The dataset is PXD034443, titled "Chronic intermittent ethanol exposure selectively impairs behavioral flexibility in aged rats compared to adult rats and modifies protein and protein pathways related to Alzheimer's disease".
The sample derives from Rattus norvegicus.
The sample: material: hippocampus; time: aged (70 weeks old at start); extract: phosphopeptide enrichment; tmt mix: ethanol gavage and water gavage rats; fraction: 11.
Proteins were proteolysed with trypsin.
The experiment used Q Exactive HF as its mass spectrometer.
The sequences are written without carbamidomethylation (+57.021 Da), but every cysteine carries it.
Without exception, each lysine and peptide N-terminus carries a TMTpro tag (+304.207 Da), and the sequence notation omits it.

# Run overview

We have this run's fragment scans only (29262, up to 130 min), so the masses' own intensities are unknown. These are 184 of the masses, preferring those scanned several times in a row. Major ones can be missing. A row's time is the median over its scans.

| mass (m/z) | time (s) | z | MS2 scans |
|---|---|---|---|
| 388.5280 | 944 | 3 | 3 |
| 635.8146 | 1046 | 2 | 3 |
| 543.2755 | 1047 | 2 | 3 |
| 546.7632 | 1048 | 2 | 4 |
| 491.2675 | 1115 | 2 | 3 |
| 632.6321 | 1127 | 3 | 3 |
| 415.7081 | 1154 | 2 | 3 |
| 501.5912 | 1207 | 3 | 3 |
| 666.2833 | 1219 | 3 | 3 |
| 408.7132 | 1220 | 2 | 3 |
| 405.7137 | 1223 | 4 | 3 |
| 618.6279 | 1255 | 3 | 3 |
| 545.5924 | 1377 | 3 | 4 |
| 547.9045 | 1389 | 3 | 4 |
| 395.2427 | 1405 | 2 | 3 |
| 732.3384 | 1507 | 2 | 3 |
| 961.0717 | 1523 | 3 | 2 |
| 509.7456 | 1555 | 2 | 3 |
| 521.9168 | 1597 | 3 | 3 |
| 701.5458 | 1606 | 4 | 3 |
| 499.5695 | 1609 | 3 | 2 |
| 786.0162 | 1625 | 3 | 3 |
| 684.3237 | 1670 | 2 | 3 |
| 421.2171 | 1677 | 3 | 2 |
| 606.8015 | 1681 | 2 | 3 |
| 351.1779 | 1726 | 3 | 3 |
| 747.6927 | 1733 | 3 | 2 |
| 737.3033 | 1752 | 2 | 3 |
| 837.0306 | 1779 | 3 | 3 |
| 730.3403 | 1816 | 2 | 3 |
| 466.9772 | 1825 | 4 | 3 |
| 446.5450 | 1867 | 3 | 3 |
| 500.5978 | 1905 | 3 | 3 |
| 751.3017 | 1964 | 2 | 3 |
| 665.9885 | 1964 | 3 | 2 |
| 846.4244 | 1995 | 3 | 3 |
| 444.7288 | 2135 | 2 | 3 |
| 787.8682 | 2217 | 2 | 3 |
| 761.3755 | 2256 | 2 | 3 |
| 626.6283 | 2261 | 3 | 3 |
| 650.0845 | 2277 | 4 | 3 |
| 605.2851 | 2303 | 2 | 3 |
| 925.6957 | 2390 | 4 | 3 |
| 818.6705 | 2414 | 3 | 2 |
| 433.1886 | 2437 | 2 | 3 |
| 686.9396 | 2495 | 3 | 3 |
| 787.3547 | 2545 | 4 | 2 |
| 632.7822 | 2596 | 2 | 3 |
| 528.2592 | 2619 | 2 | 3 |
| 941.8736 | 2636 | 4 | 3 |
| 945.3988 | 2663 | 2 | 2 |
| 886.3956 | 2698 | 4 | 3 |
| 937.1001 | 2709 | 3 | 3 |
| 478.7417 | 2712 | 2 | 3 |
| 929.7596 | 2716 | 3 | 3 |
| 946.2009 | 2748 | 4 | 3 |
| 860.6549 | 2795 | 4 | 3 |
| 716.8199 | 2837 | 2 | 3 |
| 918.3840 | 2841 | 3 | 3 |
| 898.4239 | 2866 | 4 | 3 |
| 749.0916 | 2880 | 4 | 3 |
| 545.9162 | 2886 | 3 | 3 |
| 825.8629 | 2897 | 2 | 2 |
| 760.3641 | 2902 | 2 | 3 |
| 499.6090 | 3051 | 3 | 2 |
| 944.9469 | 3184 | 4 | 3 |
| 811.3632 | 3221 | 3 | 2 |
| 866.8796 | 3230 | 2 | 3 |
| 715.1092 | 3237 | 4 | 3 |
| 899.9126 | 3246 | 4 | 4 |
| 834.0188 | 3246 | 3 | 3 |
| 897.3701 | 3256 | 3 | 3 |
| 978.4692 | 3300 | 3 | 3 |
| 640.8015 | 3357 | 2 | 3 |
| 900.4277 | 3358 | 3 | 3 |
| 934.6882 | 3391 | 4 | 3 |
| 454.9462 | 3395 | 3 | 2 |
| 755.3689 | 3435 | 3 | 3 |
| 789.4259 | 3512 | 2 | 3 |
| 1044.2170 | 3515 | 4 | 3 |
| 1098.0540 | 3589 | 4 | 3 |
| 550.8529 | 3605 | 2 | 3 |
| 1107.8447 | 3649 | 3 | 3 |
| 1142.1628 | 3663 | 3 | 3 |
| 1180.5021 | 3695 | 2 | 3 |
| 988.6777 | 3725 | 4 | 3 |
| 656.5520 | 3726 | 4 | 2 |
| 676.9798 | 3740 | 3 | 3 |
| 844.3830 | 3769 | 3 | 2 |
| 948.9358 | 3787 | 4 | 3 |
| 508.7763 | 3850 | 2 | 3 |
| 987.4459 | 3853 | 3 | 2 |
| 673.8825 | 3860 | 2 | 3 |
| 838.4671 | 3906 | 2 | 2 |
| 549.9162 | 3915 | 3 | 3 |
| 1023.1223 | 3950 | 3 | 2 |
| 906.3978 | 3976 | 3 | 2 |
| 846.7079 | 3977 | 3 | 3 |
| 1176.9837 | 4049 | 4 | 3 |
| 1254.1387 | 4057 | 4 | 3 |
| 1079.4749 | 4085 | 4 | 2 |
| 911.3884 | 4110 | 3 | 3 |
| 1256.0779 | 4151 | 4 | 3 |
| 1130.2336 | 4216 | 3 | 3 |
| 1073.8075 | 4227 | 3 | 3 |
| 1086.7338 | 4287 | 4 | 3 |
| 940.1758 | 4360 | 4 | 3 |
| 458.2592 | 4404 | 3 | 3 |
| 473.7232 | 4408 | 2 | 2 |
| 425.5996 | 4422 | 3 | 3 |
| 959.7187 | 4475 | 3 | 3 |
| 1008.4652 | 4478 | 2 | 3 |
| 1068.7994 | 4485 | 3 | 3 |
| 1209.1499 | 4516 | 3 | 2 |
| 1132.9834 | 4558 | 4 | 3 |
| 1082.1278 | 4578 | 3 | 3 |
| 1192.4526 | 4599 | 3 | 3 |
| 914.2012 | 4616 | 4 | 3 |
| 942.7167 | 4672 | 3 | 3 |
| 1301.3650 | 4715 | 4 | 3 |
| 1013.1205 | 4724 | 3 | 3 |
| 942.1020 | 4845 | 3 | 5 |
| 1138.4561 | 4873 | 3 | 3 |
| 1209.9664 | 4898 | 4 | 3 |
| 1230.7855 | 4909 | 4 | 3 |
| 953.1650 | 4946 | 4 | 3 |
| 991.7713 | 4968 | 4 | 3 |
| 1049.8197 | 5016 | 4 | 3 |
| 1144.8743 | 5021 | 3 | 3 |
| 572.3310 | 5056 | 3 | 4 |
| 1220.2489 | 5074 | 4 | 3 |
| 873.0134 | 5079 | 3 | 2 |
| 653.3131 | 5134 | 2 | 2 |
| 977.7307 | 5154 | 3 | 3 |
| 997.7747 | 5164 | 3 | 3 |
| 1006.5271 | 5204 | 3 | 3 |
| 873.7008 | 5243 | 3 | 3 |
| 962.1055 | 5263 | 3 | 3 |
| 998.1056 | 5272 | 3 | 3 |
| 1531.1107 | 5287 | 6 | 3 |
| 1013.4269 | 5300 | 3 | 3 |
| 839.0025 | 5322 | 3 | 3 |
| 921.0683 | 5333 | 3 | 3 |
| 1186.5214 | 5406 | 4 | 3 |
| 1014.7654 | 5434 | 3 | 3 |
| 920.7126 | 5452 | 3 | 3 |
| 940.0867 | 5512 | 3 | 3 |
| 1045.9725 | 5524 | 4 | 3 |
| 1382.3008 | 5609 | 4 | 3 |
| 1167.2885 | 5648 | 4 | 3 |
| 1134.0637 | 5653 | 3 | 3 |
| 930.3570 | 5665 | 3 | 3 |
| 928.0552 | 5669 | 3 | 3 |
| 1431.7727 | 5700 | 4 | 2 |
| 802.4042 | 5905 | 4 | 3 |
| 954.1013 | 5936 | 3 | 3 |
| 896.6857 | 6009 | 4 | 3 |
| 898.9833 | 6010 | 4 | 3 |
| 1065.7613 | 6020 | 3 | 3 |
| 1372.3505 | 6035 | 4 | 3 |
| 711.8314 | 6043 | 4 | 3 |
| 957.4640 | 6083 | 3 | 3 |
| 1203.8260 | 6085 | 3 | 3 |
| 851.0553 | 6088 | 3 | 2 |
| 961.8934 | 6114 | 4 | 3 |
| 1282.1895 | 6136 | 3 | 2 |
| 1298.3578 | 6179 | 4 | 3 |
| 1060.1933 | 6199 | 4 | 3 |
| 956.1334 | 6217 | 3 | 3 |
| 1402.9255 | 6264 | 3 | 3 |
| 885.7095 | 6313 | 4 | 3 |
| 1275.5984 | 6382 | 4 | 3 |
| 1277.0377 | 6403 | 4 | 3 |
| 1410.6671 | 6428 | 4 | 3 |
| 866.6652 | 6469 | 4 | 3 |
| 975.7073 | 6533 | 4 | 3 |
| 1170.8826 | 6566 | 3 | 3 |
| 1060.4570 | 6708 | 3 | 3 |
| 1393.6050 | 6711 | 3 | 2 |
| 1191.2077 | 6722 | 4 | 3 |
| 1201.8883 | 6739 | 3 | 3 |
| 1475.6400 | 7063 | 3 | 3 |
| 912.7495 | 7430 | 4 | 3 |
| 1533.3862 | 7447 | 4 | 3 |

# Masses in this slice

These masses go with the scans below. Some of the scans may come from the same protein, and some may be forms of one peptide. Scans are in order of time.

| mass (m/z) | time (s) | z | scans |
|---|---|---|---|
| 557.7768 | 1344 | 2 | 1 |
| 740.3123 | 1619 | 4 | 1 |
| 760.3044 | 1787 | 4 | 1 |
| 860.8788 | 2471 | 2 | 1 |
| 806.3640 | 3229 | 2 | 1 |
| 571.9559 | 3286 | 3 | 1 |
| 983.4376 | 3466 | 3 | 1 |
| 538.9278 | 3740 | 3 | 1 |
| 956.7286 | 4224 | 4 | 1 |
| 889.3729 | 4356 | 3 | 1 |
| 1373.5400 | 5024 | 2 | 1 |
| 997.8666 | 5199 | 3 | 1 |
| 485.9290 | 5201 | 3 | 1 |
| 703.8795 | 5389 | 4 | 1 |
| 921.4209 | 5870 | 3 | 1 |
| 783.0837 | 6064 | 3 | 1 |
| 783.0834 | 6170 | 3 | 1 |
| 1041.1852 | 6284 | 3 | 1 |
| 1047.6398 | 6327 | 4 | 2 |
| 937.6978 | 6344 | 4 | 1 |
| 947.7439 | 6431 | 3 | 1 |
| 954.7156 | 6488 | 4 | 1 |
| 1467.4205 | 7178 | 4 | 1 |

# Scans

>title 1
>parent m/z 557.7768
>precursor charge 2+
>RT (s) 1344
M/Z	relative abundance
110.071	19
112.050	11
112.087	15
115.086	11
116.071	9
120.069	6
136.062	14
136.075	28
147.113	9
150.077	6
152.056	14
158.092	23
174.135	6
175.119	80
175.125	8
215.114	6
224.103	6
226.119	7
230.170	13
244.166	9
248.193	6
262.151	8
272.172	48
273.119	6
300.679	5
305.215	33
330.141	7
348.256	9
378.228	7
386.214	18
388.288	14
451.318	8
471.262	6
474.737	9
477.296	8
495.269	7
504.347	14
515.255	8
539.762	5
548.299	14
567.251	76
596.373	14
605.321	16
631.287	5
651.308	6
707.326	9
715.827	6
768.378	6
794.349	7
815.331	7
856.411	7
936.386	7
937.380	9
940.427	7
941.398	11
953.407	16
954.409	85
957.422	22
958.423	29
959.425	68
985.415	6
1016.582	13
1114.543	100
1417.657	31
Labelled peaks: [(175.119, "y1"), (567.251, "y5"), (548.299, "b2"), (605.321, "b3"), (768.378, "b4"), (940.427, "b6"), (158.092, "y1-17"), (273.119, "y2-17"), (330.141, "y3-17"), (1114.543, "precursor"), (112.087, "imm R-17"), (136.075, "imm Y"), (305.215, "intact tag")]
Peptide: QDGYGDR
Match probability: 85%
Source protein: Nectin-1 (Nectin1, A6J3U6)

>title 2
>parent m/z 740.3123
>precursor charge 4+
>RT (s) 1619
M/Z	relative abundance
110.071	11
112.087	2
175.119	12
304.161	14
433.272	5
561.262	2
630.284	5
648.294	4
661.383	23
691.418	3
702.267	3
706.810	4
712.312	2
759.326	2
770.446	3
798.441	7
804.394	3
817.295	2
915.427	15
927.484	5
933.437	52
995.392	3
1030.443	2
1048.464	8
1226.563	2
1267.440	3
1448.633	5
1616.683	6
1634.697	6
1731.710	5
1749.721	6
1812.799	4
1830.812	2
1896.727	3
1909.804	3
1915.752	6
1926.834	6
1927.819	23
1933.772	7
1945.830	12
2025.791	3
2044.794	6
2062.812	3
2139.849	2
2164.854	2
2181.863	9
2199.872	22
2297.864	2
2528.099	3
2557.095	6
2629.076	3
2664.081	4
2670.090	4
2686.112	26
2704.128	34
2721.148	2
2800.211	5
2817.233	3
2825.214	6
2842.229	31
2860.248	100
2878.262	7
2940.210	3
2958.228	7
Labelled peaks: [(175.119, "y1"), (304.161, "y2"), (561.262, "y4"), (648.294, "y5"), (804.394, "y6"), (933.437, "y7"), (1048.464, "y8"), (1448.633, "y11"), (1634.697, "y13"), (1749.721, "y14"), (2297.864, "y18"), (433.272, "b1"), (661.383, "b3"), (798.441, "b4"), (927.484, "b5"), (2025.791, "b14"), (630.284, "y5-18"), (915.427, "y7-18"), (1030.443, "y8-18"), (1616.683, "y13-18"), (1731.710, "y14-18"), (1933.772, "y16-98"), (2062.812, "y17-98"), (2199.872, "y18-98"), (1226.563, "b8-98"), (706.810, "b10-98^2"), (1812.799, "b13-98"), (1927.819, "b14-98"), (2557.095, "b19-98"), (770.446, "a4"), (2958.228, "precursor"), (110.071, "imm H"), (112.087, "imm R-17")]
Peptide: QLDHES(+79.97)DDADREDDERSQEER
Match probability: 99%
Source protein: Dmx-like 2 (Dmxl2, F1M3W5)

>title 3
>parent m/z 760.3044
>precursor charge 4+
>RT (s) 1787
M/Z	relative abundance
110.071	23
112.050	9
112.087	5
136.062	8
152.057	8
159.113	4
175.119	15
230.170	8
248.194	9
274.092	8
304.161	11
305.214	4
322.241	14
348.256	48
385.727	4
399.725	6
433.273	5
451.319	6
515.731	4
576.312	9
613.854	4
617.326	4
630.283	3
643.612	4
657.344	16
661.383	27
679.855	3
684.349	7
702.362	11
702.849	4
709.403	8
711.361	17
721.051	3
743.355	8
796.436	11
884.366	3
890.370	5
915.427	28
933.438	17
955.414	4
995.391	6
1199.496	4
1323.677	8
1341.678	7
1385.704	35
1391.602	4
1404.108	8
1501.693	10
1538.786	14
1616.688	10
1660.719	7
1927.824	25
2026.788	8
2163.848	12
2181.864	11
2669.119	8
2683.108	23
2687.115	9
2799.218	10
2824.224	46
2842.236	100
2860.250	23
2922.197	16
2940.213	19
Relative to scan 2, this peptide measures about 79.97 Da heavier. The peaks in common include scan 2's b1, b3, y1 and y2. Shifted by that mass: that scan's y6 to 884.366.
Labelled peaks: [(175.119, "y1"), (304.161, "y2"), (884.366, "y6"), (433.273, "b1"), (661.383, "b3"), (399.725, "b4^2"), (630.283, "y5-98"), (915.427, "y7-98"), (995.391, "y7-18"), (515.731, "y8-98^2"), (1616.688, "y13-98"), (1927.824, "b14-98"), (110.071, "imm H"), (112.087, "imm R-17"), (305.214, "intact tag")]
Peptide: QLDHES(+79.97)DDADREDDERS(+79.97)QEER
Match probability: 99%
Source protein: Dmx-like 2 (Dmxl2, F1M3W5)

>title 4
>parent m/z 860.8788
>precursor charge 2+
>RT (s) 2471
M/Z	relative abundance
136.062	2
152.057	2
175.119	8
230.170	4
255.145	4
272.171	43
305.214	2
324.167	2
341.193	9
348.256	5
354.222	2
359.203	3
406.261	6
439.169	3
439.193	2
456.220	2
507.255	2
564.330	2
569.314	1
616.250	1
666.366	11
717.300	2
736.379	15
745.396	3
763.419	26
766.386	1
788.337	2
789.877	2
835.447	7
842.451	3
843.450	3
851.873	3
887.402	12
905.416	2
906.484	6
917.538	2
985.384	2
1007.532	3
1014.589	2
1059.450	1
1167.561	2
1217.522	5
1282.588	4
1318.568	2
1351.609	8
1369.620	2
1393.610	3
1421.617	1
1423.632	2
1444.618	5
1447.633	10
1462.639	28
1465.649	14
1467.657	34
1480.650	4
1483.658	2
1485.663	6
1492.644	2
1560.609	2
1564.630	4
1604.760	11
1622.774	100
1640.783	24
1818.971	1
Labelled peaks: [(175.119, "y1"), (272.171, "y2"), (439.169, "y3"), (985.384, "y8"), (406.261, "b1"), (564.330, "b3"), (736.379, "b5"), (835.447, "b6"), (906.484, "b7"), (1007.532, "b8"), (1167.561, "b9"), (1282.588, "b10"), (255.145, "y2-17"), (341.193, "y3-98"), (456.220, "y4-98"), (616.250, "y5-98"), (717.300, "y6-98"), (788.337, "y7-98"), (887.402, "y8-98"), (1059.450, "y10-98"), (1217.522, "y12-98"), (1351.609, "b11-98"), (851.873, "precursor-18^2"), (305.214, "intact tag")]
Peptide: TGTGDVATCDS(+79.97)PR
Match probability: 99%
Source protein: Rho guanine nucleotide exchange factor 12 (Arhgef12, Q5BMA6)

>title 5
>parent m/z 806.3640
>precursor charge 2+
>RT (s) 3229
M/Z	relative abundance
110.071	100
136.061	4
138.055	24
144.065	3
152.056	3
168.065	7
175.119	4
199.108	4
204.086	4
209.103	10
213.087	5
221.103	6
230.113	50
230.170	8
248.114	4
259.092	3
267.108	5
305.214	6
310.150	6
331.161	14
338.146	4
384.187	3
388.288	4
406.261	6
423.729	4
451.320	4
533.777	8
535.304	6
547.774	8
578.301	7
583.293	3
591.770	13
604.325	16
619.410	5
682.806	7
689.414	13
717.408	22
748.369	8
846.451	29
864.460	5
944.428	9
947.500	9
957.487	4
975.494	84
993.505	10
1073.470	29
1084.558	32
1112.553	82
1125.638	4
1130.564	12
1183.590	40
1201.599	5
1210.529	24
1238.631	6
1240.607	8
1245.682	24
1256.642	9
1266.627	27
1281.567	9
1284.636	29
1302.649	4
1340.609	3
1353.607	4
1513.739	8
Labelled peaks: [(230.113, "y2"), (331.161, "y3"), (406.261, "b1"), (535.304, "b2"), (944.428, "b5"), (1073.470, "b6"), (1210.529, "b7"), (1281.567, "b8"), (213.087, "y2-17"), (384.187, "y4-18"), (604.325, "b3-98"), (717.408, "b4-98"), (846.451, "b5-98"), (975.494, "b6-98"), (1112.553, "b7-98"), (1183.590, "b8-98"), (1284.636, "b9-98"), (682.806, "b9-18^2"), (199.108, "int TP"), (209.103, "int HA"), (259.092, "int EE"), (267.108, "int EH"), (310.150, "int HAT"), (338.146, "int EHA"), (110.071, "imm H"), (305.214, "intact tag")]
Peptide: TES(+79.97)IEEHATPN
Match probability: 99%
Source protein: Dmx-like 2 (Dmxl2, F1M3W5)

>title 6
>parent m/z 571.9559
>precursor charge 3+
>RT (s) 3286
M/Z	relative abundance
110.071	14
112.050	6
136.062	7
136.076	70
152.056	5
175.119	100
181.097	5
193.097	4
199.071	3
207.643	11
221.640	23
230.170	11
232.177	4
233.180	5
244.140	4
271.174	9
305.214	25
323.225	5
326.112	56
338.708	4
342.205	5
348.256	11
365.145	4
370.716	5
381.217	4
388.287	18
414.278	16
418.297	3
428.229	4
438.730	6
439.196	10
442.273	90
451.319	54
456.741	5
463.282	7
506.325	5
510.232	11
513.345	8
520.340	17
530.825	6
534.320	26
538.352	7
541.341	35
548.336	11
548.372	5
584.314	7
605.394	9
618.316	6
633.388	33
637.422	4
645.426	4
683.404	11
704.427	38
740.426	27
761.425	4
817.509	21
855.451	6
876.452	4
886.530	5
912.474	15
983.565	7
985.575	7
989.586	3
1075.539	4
Labelled peaks: none
Peptide: none found

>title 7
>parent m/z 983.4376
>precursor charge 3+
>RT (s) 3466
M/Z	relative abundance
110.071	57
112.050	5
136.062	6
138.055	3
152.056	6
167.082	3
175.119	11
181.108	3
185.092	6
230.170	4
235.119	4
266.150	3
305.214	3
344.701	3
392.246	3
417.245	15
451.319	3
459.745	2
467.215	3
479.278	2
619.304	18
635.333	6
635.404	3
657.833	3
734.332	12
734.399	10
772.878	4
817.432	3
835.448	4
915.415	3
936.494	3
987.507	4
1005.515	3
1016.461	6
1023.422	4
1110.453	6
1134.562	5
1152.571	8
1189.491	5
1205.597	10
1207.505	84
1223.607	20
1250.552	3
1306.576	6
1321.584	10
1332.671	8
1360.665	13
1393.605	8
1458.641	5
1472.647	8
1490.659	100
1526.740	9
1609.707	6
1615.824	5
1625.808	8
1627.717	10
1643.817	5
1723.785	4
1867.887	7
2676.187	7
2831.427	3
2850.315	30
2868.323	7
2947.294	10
Labelled peaks: [(175.119, "y1"), (417.245, "y3"), (619.304, "y5"), (734.332, "y6"), (1023.422, "y9"), (1110.453, "y10"), (1207.505, "y11"), (1306.576, "y12"), (1393.605, "y13"), (1490.659, "y14"), (1627.717, "y15"), (392.246, "b1"), (479.278, "b2"), (1250.552, "b9"), (1321.584, "b10"), (1458.641, "b11"), (1189.491, "y11-18"), (1472.647, "y14-18"), (1609.707, "y15-18"), (635.333, "b4-98"), (734.399, "b5-98"), (835.448, "b6-98"), (915.415, "b6-18"), (936.494, "b7-98"), (1016.461, "b7-18"), (1152.571, "b9-98"), (1223.607, "b10-98"), (1360.665, "b11-98"), (772.878, "b13-98^2"), (1643.817, "b14-98"), (1723.785, "b14-18"), (2676.187, "b24-98"), (167.082, "int PS-18"), (185.092, "int PS"), (235.119, "int HP"), (110.071, "imm H"), (305.214, "intact tag")]
Peptide: SSSS(+79.97)VTTSEAHPSVPSSSDDSDLER
Match probability: 50%
Alternatives: SSS(+79.97)SVTTSEAHPSVPSSSDDSDLER (45%)
Source protein: Vasodilator-stimulated phosphoprotein (Vasp, F7EWC1)

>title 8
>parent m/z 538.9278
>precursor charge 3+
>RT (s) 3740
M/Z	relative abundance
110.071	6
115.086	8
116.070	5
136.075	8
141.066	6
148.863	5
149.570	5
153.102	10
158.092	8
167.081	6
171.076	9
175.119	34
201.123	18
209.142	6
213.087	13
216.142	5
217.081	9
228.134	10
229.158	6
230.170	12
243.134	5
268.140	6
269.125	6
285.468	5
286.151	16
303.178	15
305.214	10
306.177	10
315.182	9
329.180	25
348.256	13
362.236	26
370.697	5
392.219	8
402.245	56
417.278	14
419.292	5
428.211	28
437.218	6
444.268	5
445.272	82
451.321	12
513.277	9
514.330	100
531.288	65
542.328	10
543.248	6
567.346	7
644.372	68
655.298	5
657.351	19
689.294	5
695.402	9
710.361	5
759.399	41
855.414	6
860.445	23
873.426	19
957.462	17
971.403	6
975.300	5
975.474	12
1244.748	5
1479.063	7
Labelled peaks: [(175.119, "y1"), (303.178, "y2"), (402.245, "y3"), (531.288, "y4"), (644.372, "y5"), (759.399, "y6"), (860.445, "y7"), (975.474, "y8"), (362.236, "b1"), (543.248, "b2"), (971.403, "b6"), (158.092, "y1-17"), (286.151, "y2-17"), (513.277, "y4-18"), (957.462, "y8-18"), (445.272, "b2-98"), (542.328, "b3-98"), (657.351, "b4-98"), (873.426, "b6-98"), (213.087, "int PD"), (217.081, "int DT"), (228.134, "int VQ"), (243.134, "int LE"), (305.214, "intact tag")]
Peptide: GT(+79.97)PDTDLEVQR
Match probability: 99%
Source protein: Ataxin 1 like (Atxn1l, D3ZBC4)

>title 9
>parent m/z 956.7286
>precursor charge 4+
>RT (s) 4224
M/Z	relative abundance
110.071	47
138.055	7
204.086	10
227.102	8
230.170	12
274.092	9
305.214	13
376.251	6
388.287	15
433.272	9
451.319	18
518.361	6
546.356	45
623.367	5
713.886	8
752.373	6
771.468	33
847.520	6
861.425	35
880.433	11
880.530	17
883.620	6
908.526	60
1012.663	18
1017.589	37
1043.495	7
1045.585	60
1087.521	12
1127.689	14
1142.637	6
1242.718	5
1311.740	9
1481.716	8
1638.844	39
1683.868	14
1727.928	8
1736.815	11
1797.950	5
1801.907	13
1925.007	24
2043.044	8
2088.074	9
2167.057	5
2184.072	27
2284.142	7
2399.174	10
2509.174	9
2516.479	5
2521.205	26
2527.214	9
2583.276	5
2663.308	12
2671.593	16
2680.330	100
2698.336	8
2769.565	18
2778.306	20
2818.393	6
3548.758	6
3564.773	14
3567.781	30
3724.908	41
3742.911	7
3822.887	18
Labelled peaks: [(451.319, "y1"), (883.620, "y2"), (1012.663, "y3"), (1127.689, "y4"), (1242.718, "y5"), (1736.815, "y9"), (376.251, "b1"), (433.272, "b2"), (546.356, "b3"), (771.468, "b5"), (908.526, "b6"), (1045.585, "b7"), (1142.637, "b8"), (1683.868, "b13"), (1925.007, "b15"), (2088.074, "b16"), (1311.740, "y6-98"), (713.886, "y7-98^2"), (1638.844, "y9-98"), (1801.907, "y10-98"), (2043.044, "y12-98"), (2818.393, "y19-98"), (518.361, "a3"), (880.530, "a6"), (1017.589, "a7"), (110.071, "imm H"), (305.214, "intact tag")]
Peptide: AGIPQHHPPMAQNLQYPDDS(+79.97)DDEKK
Match probability: 99%
Source protein: Nectin-1 (Nectin1, A6J3U6)

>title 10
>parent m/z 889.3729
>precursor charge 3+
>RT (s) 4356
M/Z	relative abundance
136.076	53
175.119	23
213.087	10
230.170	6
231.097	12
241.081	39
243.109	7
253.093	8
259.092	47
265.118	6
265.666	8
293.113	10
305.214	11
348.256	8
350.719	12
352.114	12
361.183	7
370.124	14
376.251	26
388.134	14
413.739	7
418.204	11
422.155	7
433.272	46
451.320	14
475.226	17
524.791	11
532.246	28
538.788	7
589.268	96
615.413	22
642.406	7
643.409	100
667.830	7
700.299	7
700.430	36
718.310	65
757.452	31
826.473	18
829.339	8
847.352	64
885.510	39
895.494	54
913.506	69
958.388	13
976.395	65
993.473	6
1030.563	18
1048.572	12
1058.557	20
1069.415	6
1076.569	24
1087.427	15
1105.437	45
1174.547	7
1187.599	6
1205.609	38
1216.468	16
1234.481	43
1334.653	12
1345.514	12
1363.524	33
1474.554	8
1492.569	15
Labelled peaks: [(175.119, "y1"), (361.183, "y3"), (418.204, "y4"), (475.226, "y5"), (532.246, "y6"), (589.268, "y7"), (718.310, "y8"), (847.352, "y9"), (976.395, "y10"), (1105.437, "y11"), (1234.481, "y12"), (1363.524, "y13"), (1492.569, "y14"), (376.251, "b1"), (433.272, "b2"), (643.409, "b4"), (700.430, "b5"), (757.452, "b6"), (1174.547, "b9"), (700.299, "y8-18"), (829.339, "y9-18"), (958.388, "y10-18"), (1087.427, "y11-18"), (1216.468, "y12-18"), (1345.514, "y13-18"), (1474.554, "y14-18"), (826.473, "b7-98"), (913.506, "b8-98"), (993.473, "b8-18"), (1076.569, "b9-98"), (1205.609, "b10-98"), (1334.653, "b11-98"), (348.256, "a1"), (615.413, "a4"), (231.097, "int EE-28"), (241.081, "int EE-18"), (259.092, "int EE"), (265.118, "int YE-28"), (293.113, "int YE"), (370.124, "int EEE-18"), (388.134, "int EEE"), (422.155, "int YEE"), (136.076, "imm Y"), (305.214, "intact tag")]
Peptide: AGPLGGS(+79.97)SYEEEEEEEGGGGGER
Match probability: 95%
Alternatives: AGPLGGSS(+79.97)YEEEEEEEGGGGGER (5%)
Source protein: Nectin-1 (Nectin1, A6J3U6)

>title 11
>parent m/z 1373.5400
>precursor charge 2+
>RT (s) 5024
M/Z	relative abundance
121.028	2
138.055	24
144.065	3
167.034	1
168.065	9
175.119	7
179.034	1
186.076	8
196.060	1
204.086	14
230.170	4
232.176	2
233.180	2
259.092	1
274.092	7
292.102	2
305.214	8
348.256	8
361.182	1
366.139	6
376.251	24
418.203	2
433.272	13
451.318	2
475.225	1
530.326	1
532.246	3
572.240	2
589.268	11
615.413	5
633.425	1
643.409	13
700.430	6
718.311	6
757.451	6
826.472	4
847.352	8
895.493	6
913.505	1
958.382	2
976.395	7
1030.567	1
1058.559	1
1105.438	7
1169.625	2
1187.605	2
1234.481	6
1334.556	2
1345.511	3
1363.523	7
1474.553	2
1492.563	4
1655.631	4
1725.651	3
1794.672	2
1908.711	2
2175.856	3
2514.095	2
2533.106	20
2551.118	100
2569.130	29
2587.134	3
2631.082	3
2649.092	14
Compared with scan 10, this peptide measures about 79.97 Da heavier. Recurring here: that scan's y7, y8, y9, y10, y11, y12, y13 and y14.
Labelled peaks: [(175.119, "y1"), (361.182, "y3"), (418.203, "y4"), (475.225, "y5"), (532.246, "y6"), (589.268, "y7"), (718.311, "y8"), (847.352, "y9"), (976.395, "y10"), (1105.438, "y11"), (1234.481, "y12"), (1363.523, "y13"), (1492.563, "y14"), (1655.631, "y15"), (376.251, "b1"), (433.272, "b2"), (530.326, "b3"), (643.409, "b4"), (700.430, "b5"), (757.451, "b6"), (572.240, "y7-17"), (958.382, "y10-18"), (1345.511, "y13-18"), (1474.553, "y14-18"), (826.472, "b7-98"), (348.256, "a1"), (615.413, "a4"), (305.214, "intact tag")]
Peptide: AGPLGGS(+79.97)S(+79.97)YEEEEEEEGGGGGER
Match probability: 75%
Alternatives: AGPLGGS(+79.97)SY(+79.97)EEEEEEEGGGGGER (20%); AGPLGGSS(+79.97)Y(+79.97)EEEEEEEGGGGGER (5%)
Source protein: Nectin-1 (Nectin1, A6J3U6)

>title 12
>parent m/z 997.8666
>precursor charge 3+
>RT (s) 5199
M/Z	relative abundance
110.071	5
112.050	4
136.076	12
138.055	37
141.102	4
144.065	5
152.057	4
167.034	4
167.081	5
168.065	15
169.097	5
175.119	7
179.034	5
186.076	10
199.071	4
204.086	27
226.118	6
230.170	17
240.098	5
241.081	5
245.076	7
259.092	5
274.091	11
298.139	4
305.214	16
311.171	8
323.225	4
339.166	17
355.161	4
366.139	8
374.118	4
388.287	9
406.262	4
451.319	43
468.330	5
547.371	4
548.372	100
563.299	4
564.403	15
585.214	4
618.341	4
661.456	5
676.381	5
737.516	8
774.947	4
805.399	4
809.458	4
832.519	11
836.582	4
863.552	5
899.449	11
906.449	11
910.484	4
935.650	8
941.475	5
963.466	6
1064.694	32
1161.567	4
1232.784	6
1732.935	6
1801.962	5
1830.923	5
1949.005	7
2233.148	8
Labelled peaks: [(451.319, "y1"), (548.372, "y2"), (661.456, "y3"), (832.519, "y5"), (737.516, "b1"), (836.582, "b2"), (935.650, "b3"), (468.330, "b3^2"), (1064.694, "b4"), (1232.784, "b6"), (774.947, "b9^2"), (1830.923, "b11"), (809.458, "b10-98^2"), (1732.935, "b11-98"), (910.484, "b12-98^2"), (1949.005, "b13-98"), (2233.148, "b16-98"), (141.102, "int PA-28"), (169.097, "int PA"), (298.139, "int EPA"), (305.214, "intact tag")]
Peptide: KVVEPANSDS(+79.97)DSELGNIPK
Match probability: 90%
Alternatives: KVVEPANS(+79.97)DSDSELGNIPK (5%)
Source protein: DNA topoisomerase 2 (Top2b, A0A8I5Y7L4)

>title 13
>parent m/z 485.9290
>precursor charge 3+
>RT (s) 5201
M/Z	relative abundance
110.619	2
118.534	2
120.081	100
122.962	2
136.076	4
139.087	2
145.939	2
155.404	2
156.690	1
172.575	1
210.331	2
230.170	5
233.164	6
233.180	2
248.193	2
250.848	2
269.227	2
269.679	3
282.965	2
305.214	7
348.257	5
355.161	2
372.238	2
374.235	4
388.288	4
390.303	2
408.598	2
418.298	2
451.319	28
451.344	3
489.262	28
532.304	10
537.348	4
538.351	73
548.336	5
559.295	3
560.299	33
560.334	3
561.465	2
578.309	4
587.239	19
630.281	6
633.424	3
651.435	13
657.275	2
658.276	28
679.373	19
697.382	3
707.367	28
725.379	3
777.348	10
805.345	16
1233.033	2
Labelled peaks: [(451.319, "y1"), (538.351, "y2"), (269.679, "y2^2"), (651.435, "y3"), (587.239, "b2"), (658.276, "b3"), (805.345, "b4"), (633.424, "y3-18"), (489.262, "b2-98"), (560.299, "b3-98"), (707.367, "b4-98"), (630.281, "a3"), (777.348, "a4"), (120.081, "imm F"), (305.214, "intact tag")]
Peptide: S(+79.97)DAFLSK
Match probability: 99%
Source protein: Dmx-like 2 (Dmxl2, F1M3W5)

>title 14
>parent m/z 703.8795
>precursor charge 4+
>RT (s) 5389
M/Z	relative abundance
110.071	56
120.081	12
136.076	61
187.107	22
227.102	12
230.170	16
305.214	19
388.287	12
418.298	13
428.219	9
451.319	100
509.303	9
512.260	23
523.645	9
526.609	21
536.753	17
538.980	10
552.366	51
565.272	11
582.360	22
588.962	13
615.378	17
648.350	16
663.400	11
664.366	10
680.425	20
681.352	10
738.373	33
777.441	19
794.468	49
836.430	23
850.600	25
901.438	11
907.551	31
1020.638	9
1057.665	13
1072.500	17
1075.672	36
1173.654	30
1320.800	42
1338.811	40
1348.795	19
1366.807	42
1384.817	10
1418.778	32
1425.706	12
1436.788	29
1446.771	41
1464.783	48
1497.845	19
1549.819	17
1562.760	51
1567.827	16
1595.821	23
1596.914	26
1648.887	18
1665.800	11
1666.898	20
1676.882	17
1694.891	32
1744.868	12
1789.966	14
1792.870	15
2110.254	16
Labelled peaks: [(451.319, "y1"), (552.366, "y2"), (680.425, "y3"), (794.468, "y4"), (907.551, "y5"), (1020.638, "y6"), (418.298, "b1"), (1425.706, "b7"), (1562.760, "b8"), (565.272, "b9^3"), (1792.870, "b10"), (663.400, "y3-17"), (777.441, "y4-17"), (1173.654, "b5-98"), (664.366, "b7-98^2"), (1464.783, "b8-98"), (1595.821, "b9-98"), (1694.891, "b10-98"), (110.071, "imm H"), (305.214, "intact tag")]
Peptide: IS(+79.97)SKS(+79.97)PGHMVILNQTK
Match probability: 45%
Alternatives: ISS(+79.97)KS(+79.97)PGHMVILNQTK (35%); IS(+79.97)S(+79.97)KSPGHMVILNQTK (15%)
Source protein: SAFB-like transcription modulator (Sltm, A0A0G2K904)

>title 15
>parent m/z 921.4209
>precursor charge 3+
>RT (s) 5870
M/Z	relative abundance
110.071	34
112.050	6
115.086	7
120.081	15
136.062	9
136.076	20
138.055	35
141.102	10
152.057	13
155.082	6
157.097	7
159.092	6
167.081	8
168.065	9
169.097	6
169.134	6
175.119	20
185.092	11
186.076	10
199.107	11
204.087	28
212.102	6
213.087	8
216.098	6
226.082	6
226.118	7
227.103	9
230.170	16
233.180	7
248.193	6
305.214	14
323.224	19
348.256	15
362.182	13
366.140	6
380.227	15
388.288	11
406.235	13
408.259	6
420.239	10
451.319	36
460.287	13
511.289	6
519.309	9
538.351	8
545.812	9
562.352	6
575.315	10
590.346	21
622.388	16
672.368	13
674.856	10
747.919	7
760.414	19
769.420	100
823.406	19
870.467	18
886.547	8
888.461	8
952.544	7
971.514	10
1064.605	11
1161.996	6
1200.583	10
Labelled peaks: [(175.119, "y1"), (460.287, "y4"), (575.315, "y5"), (672.368, "y6"), (769.420, "y7"), (870.467, "y8"), (971.514, "y9"), (1200.583, "y11"), (420.239, "b1"), (519.309, "b2"), (590.346, "b3"), (760.414, "b5-98"), (562.352, "a3"), (305.214, "intact tag")]
Peptide: DVAT(+79.97)SPIS(+79.97)PTEN(+0.98)NTTPPDALTR
Match probability: 45%
Alternatives: DVAT(+79.97)SPIS(+79.97)PTENN(+0.98)TTPPDALTR (40%)
Source protein: Serine/threonine-protein kinase PAK 1 (Pak1, P35465)

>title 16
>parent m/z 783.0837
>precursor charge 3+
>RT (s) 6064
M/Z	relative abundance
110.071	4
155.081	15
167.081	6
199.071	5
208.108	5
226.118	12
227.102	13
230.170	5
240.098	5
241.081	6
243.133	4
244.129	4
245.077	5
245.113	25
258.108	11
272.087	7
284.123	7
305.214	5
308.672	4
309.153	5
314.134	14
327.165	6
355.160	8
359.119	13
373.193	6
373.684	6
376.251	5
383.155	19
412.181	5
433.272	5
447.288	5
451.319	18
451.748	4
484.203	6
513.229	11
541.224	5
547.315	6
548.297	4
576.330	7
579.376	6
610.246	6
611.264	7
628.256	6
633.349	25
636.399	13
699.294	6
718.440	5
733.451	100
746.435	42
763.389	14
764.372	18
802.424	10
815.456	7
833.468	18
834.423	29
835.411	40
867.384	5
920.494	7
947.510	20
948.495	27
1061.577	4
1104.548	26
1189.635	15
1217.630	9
Labelled peaks: [(451.319, "y1"), (579.376, "y2"), (636.399, "y3"), (733.451, "y4"), (376.251, "b1"), (447.288, "b2"), (576.330, "b3"), (633.349, "b4"), (746.435, "b5"), (833.468, "b6"), (920.494, "b7"), (815.456, "b6-18"), (1104.548, "b9-98"), (1217.630, "b10-98"), (718.440, "a5"), (240.098, "int AEG-18"), (258.108, "int AEG"), (305.214, "intact tag")]
Peptide: AAEGISSDS(+79.97)LLSVPGQK
Match probability: 55%
Alternatives: AAEGISSDSLLS(+79.97)VPGQK (25%); AAEGISS(+79.97)DSLLSVPGQK (20%)
Source protein: Dmx-like 2 (Dmxl2, F1M3W5)

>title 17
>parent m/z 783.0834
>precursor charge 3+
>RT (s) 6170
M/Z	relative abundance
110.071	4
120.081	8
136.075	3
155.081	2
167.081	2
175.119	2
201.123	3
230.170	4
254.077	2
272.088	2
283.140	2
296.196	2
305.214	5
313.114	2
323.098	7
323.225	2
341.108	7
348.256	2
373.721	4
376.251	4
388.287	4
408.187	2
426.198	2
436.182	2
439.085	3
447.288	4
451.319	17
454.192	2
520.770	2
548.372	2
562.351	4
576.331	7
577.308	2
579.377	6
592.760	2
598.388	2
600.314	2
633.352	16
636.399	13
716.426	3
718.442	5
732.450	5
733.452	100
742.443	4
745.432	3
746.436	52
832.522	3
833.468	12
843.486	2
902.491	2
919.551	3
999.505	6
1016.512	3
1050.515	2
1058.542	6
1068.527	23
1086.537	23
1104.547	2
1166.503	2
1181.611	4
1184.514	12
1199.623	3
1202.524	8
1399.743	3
Labelled peaks: [(451.319, "y1"), (579.377, "y2"), (636.399, "y3"), (733.452, "y4"), (832.522, "y5"), (919.551, "y6"), (376.251, "b1"), (447.288, "b2"), (576.331, "b3"), (633.352, "b4"), (746.436, "b5"), (833.468, "b6"), (1202.524, "b9"), (562.351, "y2-17"), (716.426, "y4-17"), (902.491, "b7-98"), (1104.547, "b9-98"), (1184.514, "b9-18"), (348.256, "a1"), (718.442, "a5"), (155.081, "int PG"), (201.123, "int IS"), (283.140, "int PGQ"), (305.214, "intact tag")]
Peptide: AAEGISS(+79.97)DSLLSVPGQK
Match probability: 90%
Alternatives: AAEGISSDS(+79.97)LLSVPGQK (5%)
Source protein: Dmx-like 2 (Dmxl2, F1M3W5)

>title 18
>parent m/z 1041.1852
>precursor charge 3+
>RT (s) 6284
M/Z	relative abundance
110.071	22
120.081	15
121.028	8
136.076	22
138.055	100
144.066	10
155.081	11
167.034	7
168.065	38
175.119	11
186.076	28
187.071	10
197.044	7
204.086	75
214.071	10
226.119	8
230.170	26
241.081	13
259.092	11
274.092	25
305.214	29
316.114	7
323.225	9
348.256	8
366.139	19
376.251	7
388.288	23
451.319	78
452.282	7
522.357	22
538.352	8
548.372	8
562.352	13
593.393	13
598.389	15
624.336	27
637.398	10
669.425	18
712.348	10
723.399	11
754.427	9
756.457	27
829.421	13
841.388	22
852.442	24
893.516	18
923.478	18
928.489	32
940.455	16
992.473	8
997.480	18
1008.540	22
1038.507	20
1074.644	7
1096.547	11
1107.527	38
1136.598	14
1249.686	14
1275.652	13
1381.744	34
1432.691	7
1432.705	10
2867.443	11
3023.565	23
Labelled peaks: [(451.319, "y1"), (598.389, "y2"), (669.425, "y3"), (756.457, "y4"), (893.516, "y5"), (1008.540, "y6"), (1136.598, "y7"), (1249.686, "y8"), (452.282, "b1"), (624.336, "b3"), (723.399, "b4"), (852.442, "b5"), (923.478, "b6"), (1038.507, "b7"), (1107.527, "b8-98"), (1432.691, "b11-98"), (316.114, "int EAD"), (110.071, "imm H"), (120.081, "imm F"), (305.214, "intact tag")]
Peptide: FGDVEADS(+79.97)PVEQTIIQDHSAFK
Match probability: 98%
Source protein: Dmx-like 2 (Dmxl2, F1M3W5)

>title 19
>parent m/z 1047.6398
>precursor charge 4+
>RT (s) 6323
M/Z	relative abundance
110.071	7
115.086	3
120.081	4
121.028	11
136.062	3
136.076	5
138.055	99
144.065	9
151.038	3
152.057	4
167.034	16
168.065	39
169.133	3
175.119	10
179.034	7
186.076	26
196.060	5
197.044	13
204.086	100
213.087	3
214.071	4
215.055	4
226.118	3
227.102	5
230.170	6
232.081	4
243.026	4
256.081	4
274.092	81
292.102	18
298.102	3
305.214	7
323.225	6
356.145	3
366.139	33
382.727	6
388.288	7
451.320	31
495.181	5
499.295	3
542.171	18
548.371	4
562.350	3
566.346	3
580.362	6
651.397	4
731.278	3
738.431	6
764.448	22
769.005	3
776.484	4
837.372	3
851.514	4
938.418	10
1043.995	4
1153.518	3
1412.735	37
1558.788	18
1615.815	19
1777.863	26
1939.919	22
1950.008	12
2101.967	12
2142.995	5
Labelled peaks: none
Peptide: no confident match

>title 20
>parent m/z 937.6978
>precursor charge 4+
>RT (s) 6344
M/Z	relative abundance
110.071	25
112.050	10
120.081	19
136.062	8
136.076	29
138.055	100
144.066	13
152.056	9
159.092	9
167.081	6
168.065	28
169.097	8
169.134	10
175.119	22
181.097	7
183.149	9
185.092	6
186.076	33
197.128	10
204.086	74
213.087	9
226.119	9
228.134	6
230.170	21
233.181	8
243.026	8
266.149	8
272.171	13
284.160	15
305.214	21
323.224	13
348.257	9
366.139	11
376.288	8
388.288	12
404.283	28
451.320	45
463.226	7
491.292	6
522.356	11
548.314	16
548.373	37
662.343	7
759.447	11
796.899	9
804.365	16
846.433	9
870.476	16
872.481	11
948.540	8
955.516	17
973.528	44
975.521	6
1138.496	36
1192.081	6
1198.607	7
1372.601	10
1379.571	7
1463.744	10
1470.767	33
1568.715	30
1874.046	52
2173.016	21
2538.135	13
Labelled peaks: [(175.119, "y1"), (272.171, "y2"), (948.540, "y5"), (1463.744, "y10"), (796.899, "y11^2"), (846.433, "y12^2"), (2173.016, "y16"), (1192.081, "y18^2"), (491.292, "b1"), (548.314, "b2"), (870.476, "b5"), (1198.607, "b9"), (136.076, "imm Y"), (159.092, "imm W"), (305.214, "intact tag")]
Peptide: WGPPQVDGGS(+79.97)PISCYAVEMTPADKDEPR
Match probability: 90%
Source protein: Fibronectin type III domain containing 3a (Fndc3a, A0A8I6AXU9)

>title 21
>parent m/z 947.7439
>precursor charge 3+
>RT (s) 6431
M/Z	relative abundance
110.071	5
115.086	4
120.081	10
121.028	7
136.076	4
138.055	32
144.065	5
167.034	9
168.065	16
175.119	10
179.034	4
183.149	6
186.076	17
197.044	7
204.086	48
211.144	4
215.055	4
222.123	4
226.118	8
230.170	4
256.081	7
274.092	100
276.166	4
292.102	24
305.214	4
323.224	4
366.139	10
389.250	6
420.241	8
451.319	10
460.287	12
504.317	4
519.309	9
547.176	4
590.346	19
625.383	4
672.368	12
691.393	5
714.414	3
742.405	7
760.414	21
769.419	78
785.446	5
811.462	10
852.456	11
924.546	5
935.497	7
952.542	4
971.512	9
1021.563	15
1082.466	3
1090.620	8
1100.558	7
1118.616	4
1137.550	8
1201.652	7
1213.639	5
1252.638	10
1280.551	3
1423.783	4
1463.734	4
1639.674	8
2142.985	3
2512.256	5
Labelled peaks: [(175.119, "y1"), (276.166, "y2"), (389.250, "y3"), (460.287, "y4"), (672.368, "y6"), (769.419, "y7"), (420.241, "b1"), (519.309, "b2"), (590.346, "b3"), (691.393, "b4"), (852.456, "y8-98"), (760.414, "b5-98"), (1137.550, "b8-98"), (305.214, "intact tag")]
Peptide: DVATS(+79.97)PIS(+79.97)PTENNTT(+79.97)PPDALTR
Match probability: 45%
Alternatives: DVATS(+79.97)PIS(+79.97)PT(+79.97)ENNTTPPDALTR (45%)
Source protein: Serine/threonine-protein kinase PAK 1 (Pak1, P35465)

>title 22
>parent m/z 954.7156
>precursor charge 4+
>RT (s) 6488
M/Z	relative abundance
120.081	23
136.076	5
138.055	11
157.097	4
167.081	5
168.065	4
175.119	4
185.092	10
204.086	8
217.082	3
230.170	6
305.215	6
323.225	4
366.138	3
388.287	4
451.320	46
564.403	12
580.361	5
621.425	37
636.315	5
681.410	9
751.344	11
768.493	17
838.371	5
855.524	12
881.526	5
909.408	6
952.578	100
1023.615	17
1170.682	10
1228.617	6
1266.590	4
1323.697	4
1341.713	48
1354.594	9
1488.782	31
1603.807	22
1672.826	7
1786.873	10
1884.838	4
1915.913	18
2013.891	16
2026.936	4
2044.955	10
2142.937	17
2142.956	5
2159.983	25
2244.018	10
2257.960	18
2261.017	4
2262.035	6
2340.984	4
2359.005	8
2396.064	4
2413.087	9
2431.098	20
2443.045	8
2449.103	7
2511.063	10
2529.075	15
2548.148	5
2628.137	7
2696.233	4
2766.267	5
Labelled peaks: [(451.320, "y1"), (564.403, "y2"), (621.425, "y3"), (768.493, "y4"), (855.524, "y5"), (952.578, "y6"), (1023.615, "y7"), (1170.682, "y8"), (636.315, "b3"), (751.344, "b4"), (838.371, "b5"), (909.408, "b6"), (1341.713, "b7"), (1488.782, "b8"), (1603.807, "b9"), (1884.838, "b11"), (2013.891, "b12"), (2142.937, "b13"), (2257.960, "b14"), (2359.005, "b15"), (1323.697, "b7-18"), (1672.826, "b10-98"), (1786.873, "b11-98"), (1915.913, "b12-98"), (2044.955, "b13-98"), (2159.983, "b14-98"), (2261.017, "b15-98"), (2340.984, "b15-18"), (2443.045, "b16-17"), (2449.103, "b17-98"), (2529.075, "b17-18"), (2628.137, "b18-18"), (2766.267, "b20-98"), (157.097, "int PS-28"), (167.081, "int PS-18"), (185.092, "int PS"), (217.082, "int DT"), (120.081, "imm F"), (305.215, "intact tag"), (2262.035, "b15-98 iso1")]
Peptide: SEDDSAKFDS(+79.97)NEEDTTSVFAPSFGLK
Match probability: 99%
Source protein: DNA topoisomerase 2 (Top2b, A0A8I5Y7L4)

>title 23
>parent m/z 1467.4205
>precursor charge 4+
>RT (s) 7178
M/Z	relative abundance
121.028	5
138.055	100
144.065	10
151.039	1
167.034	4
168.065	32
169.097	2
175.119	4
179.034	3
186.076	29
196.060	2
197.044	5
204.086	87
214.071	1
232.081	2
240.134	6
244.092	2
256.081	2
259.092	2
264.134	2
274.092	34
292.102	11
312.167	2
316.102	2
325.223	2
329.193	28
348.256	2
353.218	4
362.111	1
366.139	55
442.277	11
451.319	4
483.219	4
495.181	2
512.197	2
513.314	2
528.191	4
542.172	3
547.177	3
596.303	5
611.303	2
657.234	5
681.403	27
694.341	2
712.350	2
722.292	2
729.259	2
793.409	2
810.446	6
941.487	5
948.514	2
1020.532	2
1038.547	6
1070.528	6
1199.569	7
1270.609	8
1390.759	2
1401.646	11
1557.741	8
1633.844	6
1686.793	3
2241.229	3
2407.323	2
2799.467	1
Labelled peaks: none
Peptide: unidentified

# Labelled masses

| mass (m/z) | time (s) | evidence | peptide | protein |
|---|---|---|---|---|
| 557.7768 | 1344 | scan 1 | QDGYGDR | Nectin1 |
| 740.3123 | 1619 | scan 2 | QLDHES(+79.97)DDADREDDERSQEER | Dmxl2 |
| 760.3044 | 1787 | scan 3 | QLDHES(+79.97)DDADREDDERS(+79.97)QEER | Dmxl2 |
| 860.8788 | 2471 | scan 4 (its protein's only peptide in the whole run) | TGTGDVATCDS(+79.97)PR | Arhgef12 (rests on one peptide) |
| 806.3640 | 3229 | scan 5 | TES(+79.97)IEEHATPN | Dmxl2 |
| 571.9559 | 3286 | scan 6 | unlabelled | - |
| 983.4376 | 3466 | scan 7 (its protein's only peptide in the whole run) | SSSS(+79.97)VTTSEAHPSVPSSSDDSDLER (site uncertain) | Vasp (rests on one peptide) |
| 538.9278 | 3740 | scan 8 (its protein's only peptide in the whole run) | GT(+79.97)PDTDLEVQR | Atxn1l (rests on one peptide) |
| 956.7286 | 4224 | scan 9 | AGIPQHHPPMAQNLQYPDDS(+79.97)DDEKK | Nectin1 |
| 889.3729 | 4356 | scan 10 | AGPLGGS(+79.97)SYEEEEEEEGGGGGER (site uncertain) | Nectin1 |
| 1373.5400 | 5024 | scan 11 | AGPLGGS(+79.97)S(+79.97)YEEEEEEEGGGGGER (site uncertain) | Nectin1 |
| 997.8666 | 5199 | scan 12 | KVVEPANSDS(+79.97)DSELGNIPK (site uncertain) | Top2b |
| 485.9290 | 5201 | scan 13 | S(+79.97)DAFLSK | Dmxl2 |
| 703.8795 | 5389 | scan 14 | IS(+79.97)SKS(+79.97)PGHMVILNQTK (site uncertain) | Sltm |
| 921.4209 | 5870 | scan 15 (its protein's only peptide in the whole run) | DVAT(+79.97)SPIS(+79.97)PTEN(+0.98)NTTPPDALTR (uncertain) | Pak1 (rests on one peptide) |
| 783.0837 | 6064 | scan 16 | AAEGISSDS(+79.97)LLSVPGQK (site uncertain) | Dmxl2 |
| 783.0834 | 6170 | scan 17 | AAEGISS(+79.97)DSLLSVPGQK (site uncertain) | Dmxl2 |
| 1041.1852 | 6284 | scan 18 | FGDVEADS(+79.97)PVEQTIIQDHSAFK | Dmxl2 |
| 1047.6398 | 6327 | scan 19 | unlabelled | - |
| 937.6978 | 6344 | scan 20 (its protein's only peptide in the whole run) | WGPPQVDGGS(+79.97)PISCYAVEMTPADKDEPR | Fndc3a (rests on one peptide) |
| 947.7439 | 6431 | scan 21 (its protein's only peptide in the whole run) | DVATS(+79.97)PIS(+79.97)PTENNTT(+79.97)PPDALTR (site uncertain) | Pak1 (rests on one peptide) |
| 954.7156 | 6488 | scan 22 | SEDDSAKFDS(+79.97)NEEDTTSVFAPSFGLK | Top2b |
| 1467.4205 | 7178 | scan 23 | unlabelled | - |

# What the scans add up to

- Scans 1, 9, 10 and 11: 3 peptides of Nectin-1 (Nectin1, A6J3U6). These scans cover residues 402-449 and 476-482 of its 515 residues.
- Scans 2, 3, 5, 13, 16, 17 and 18: 5 peptides of Dmx-like 2 (Dmxl2, F1M3W5). These scans cover residues 418-438, 926-942, 1153-1159, 1282-1303 and 2301-2311 of its 3056 residues.
- Scans 12 and 22: 2 peptides of DNA topoisomerase 2 (Top2b, A0A8I5Y7L4). These scans cover residues 1444-1469 and 1503-1521 of its 1614 residues.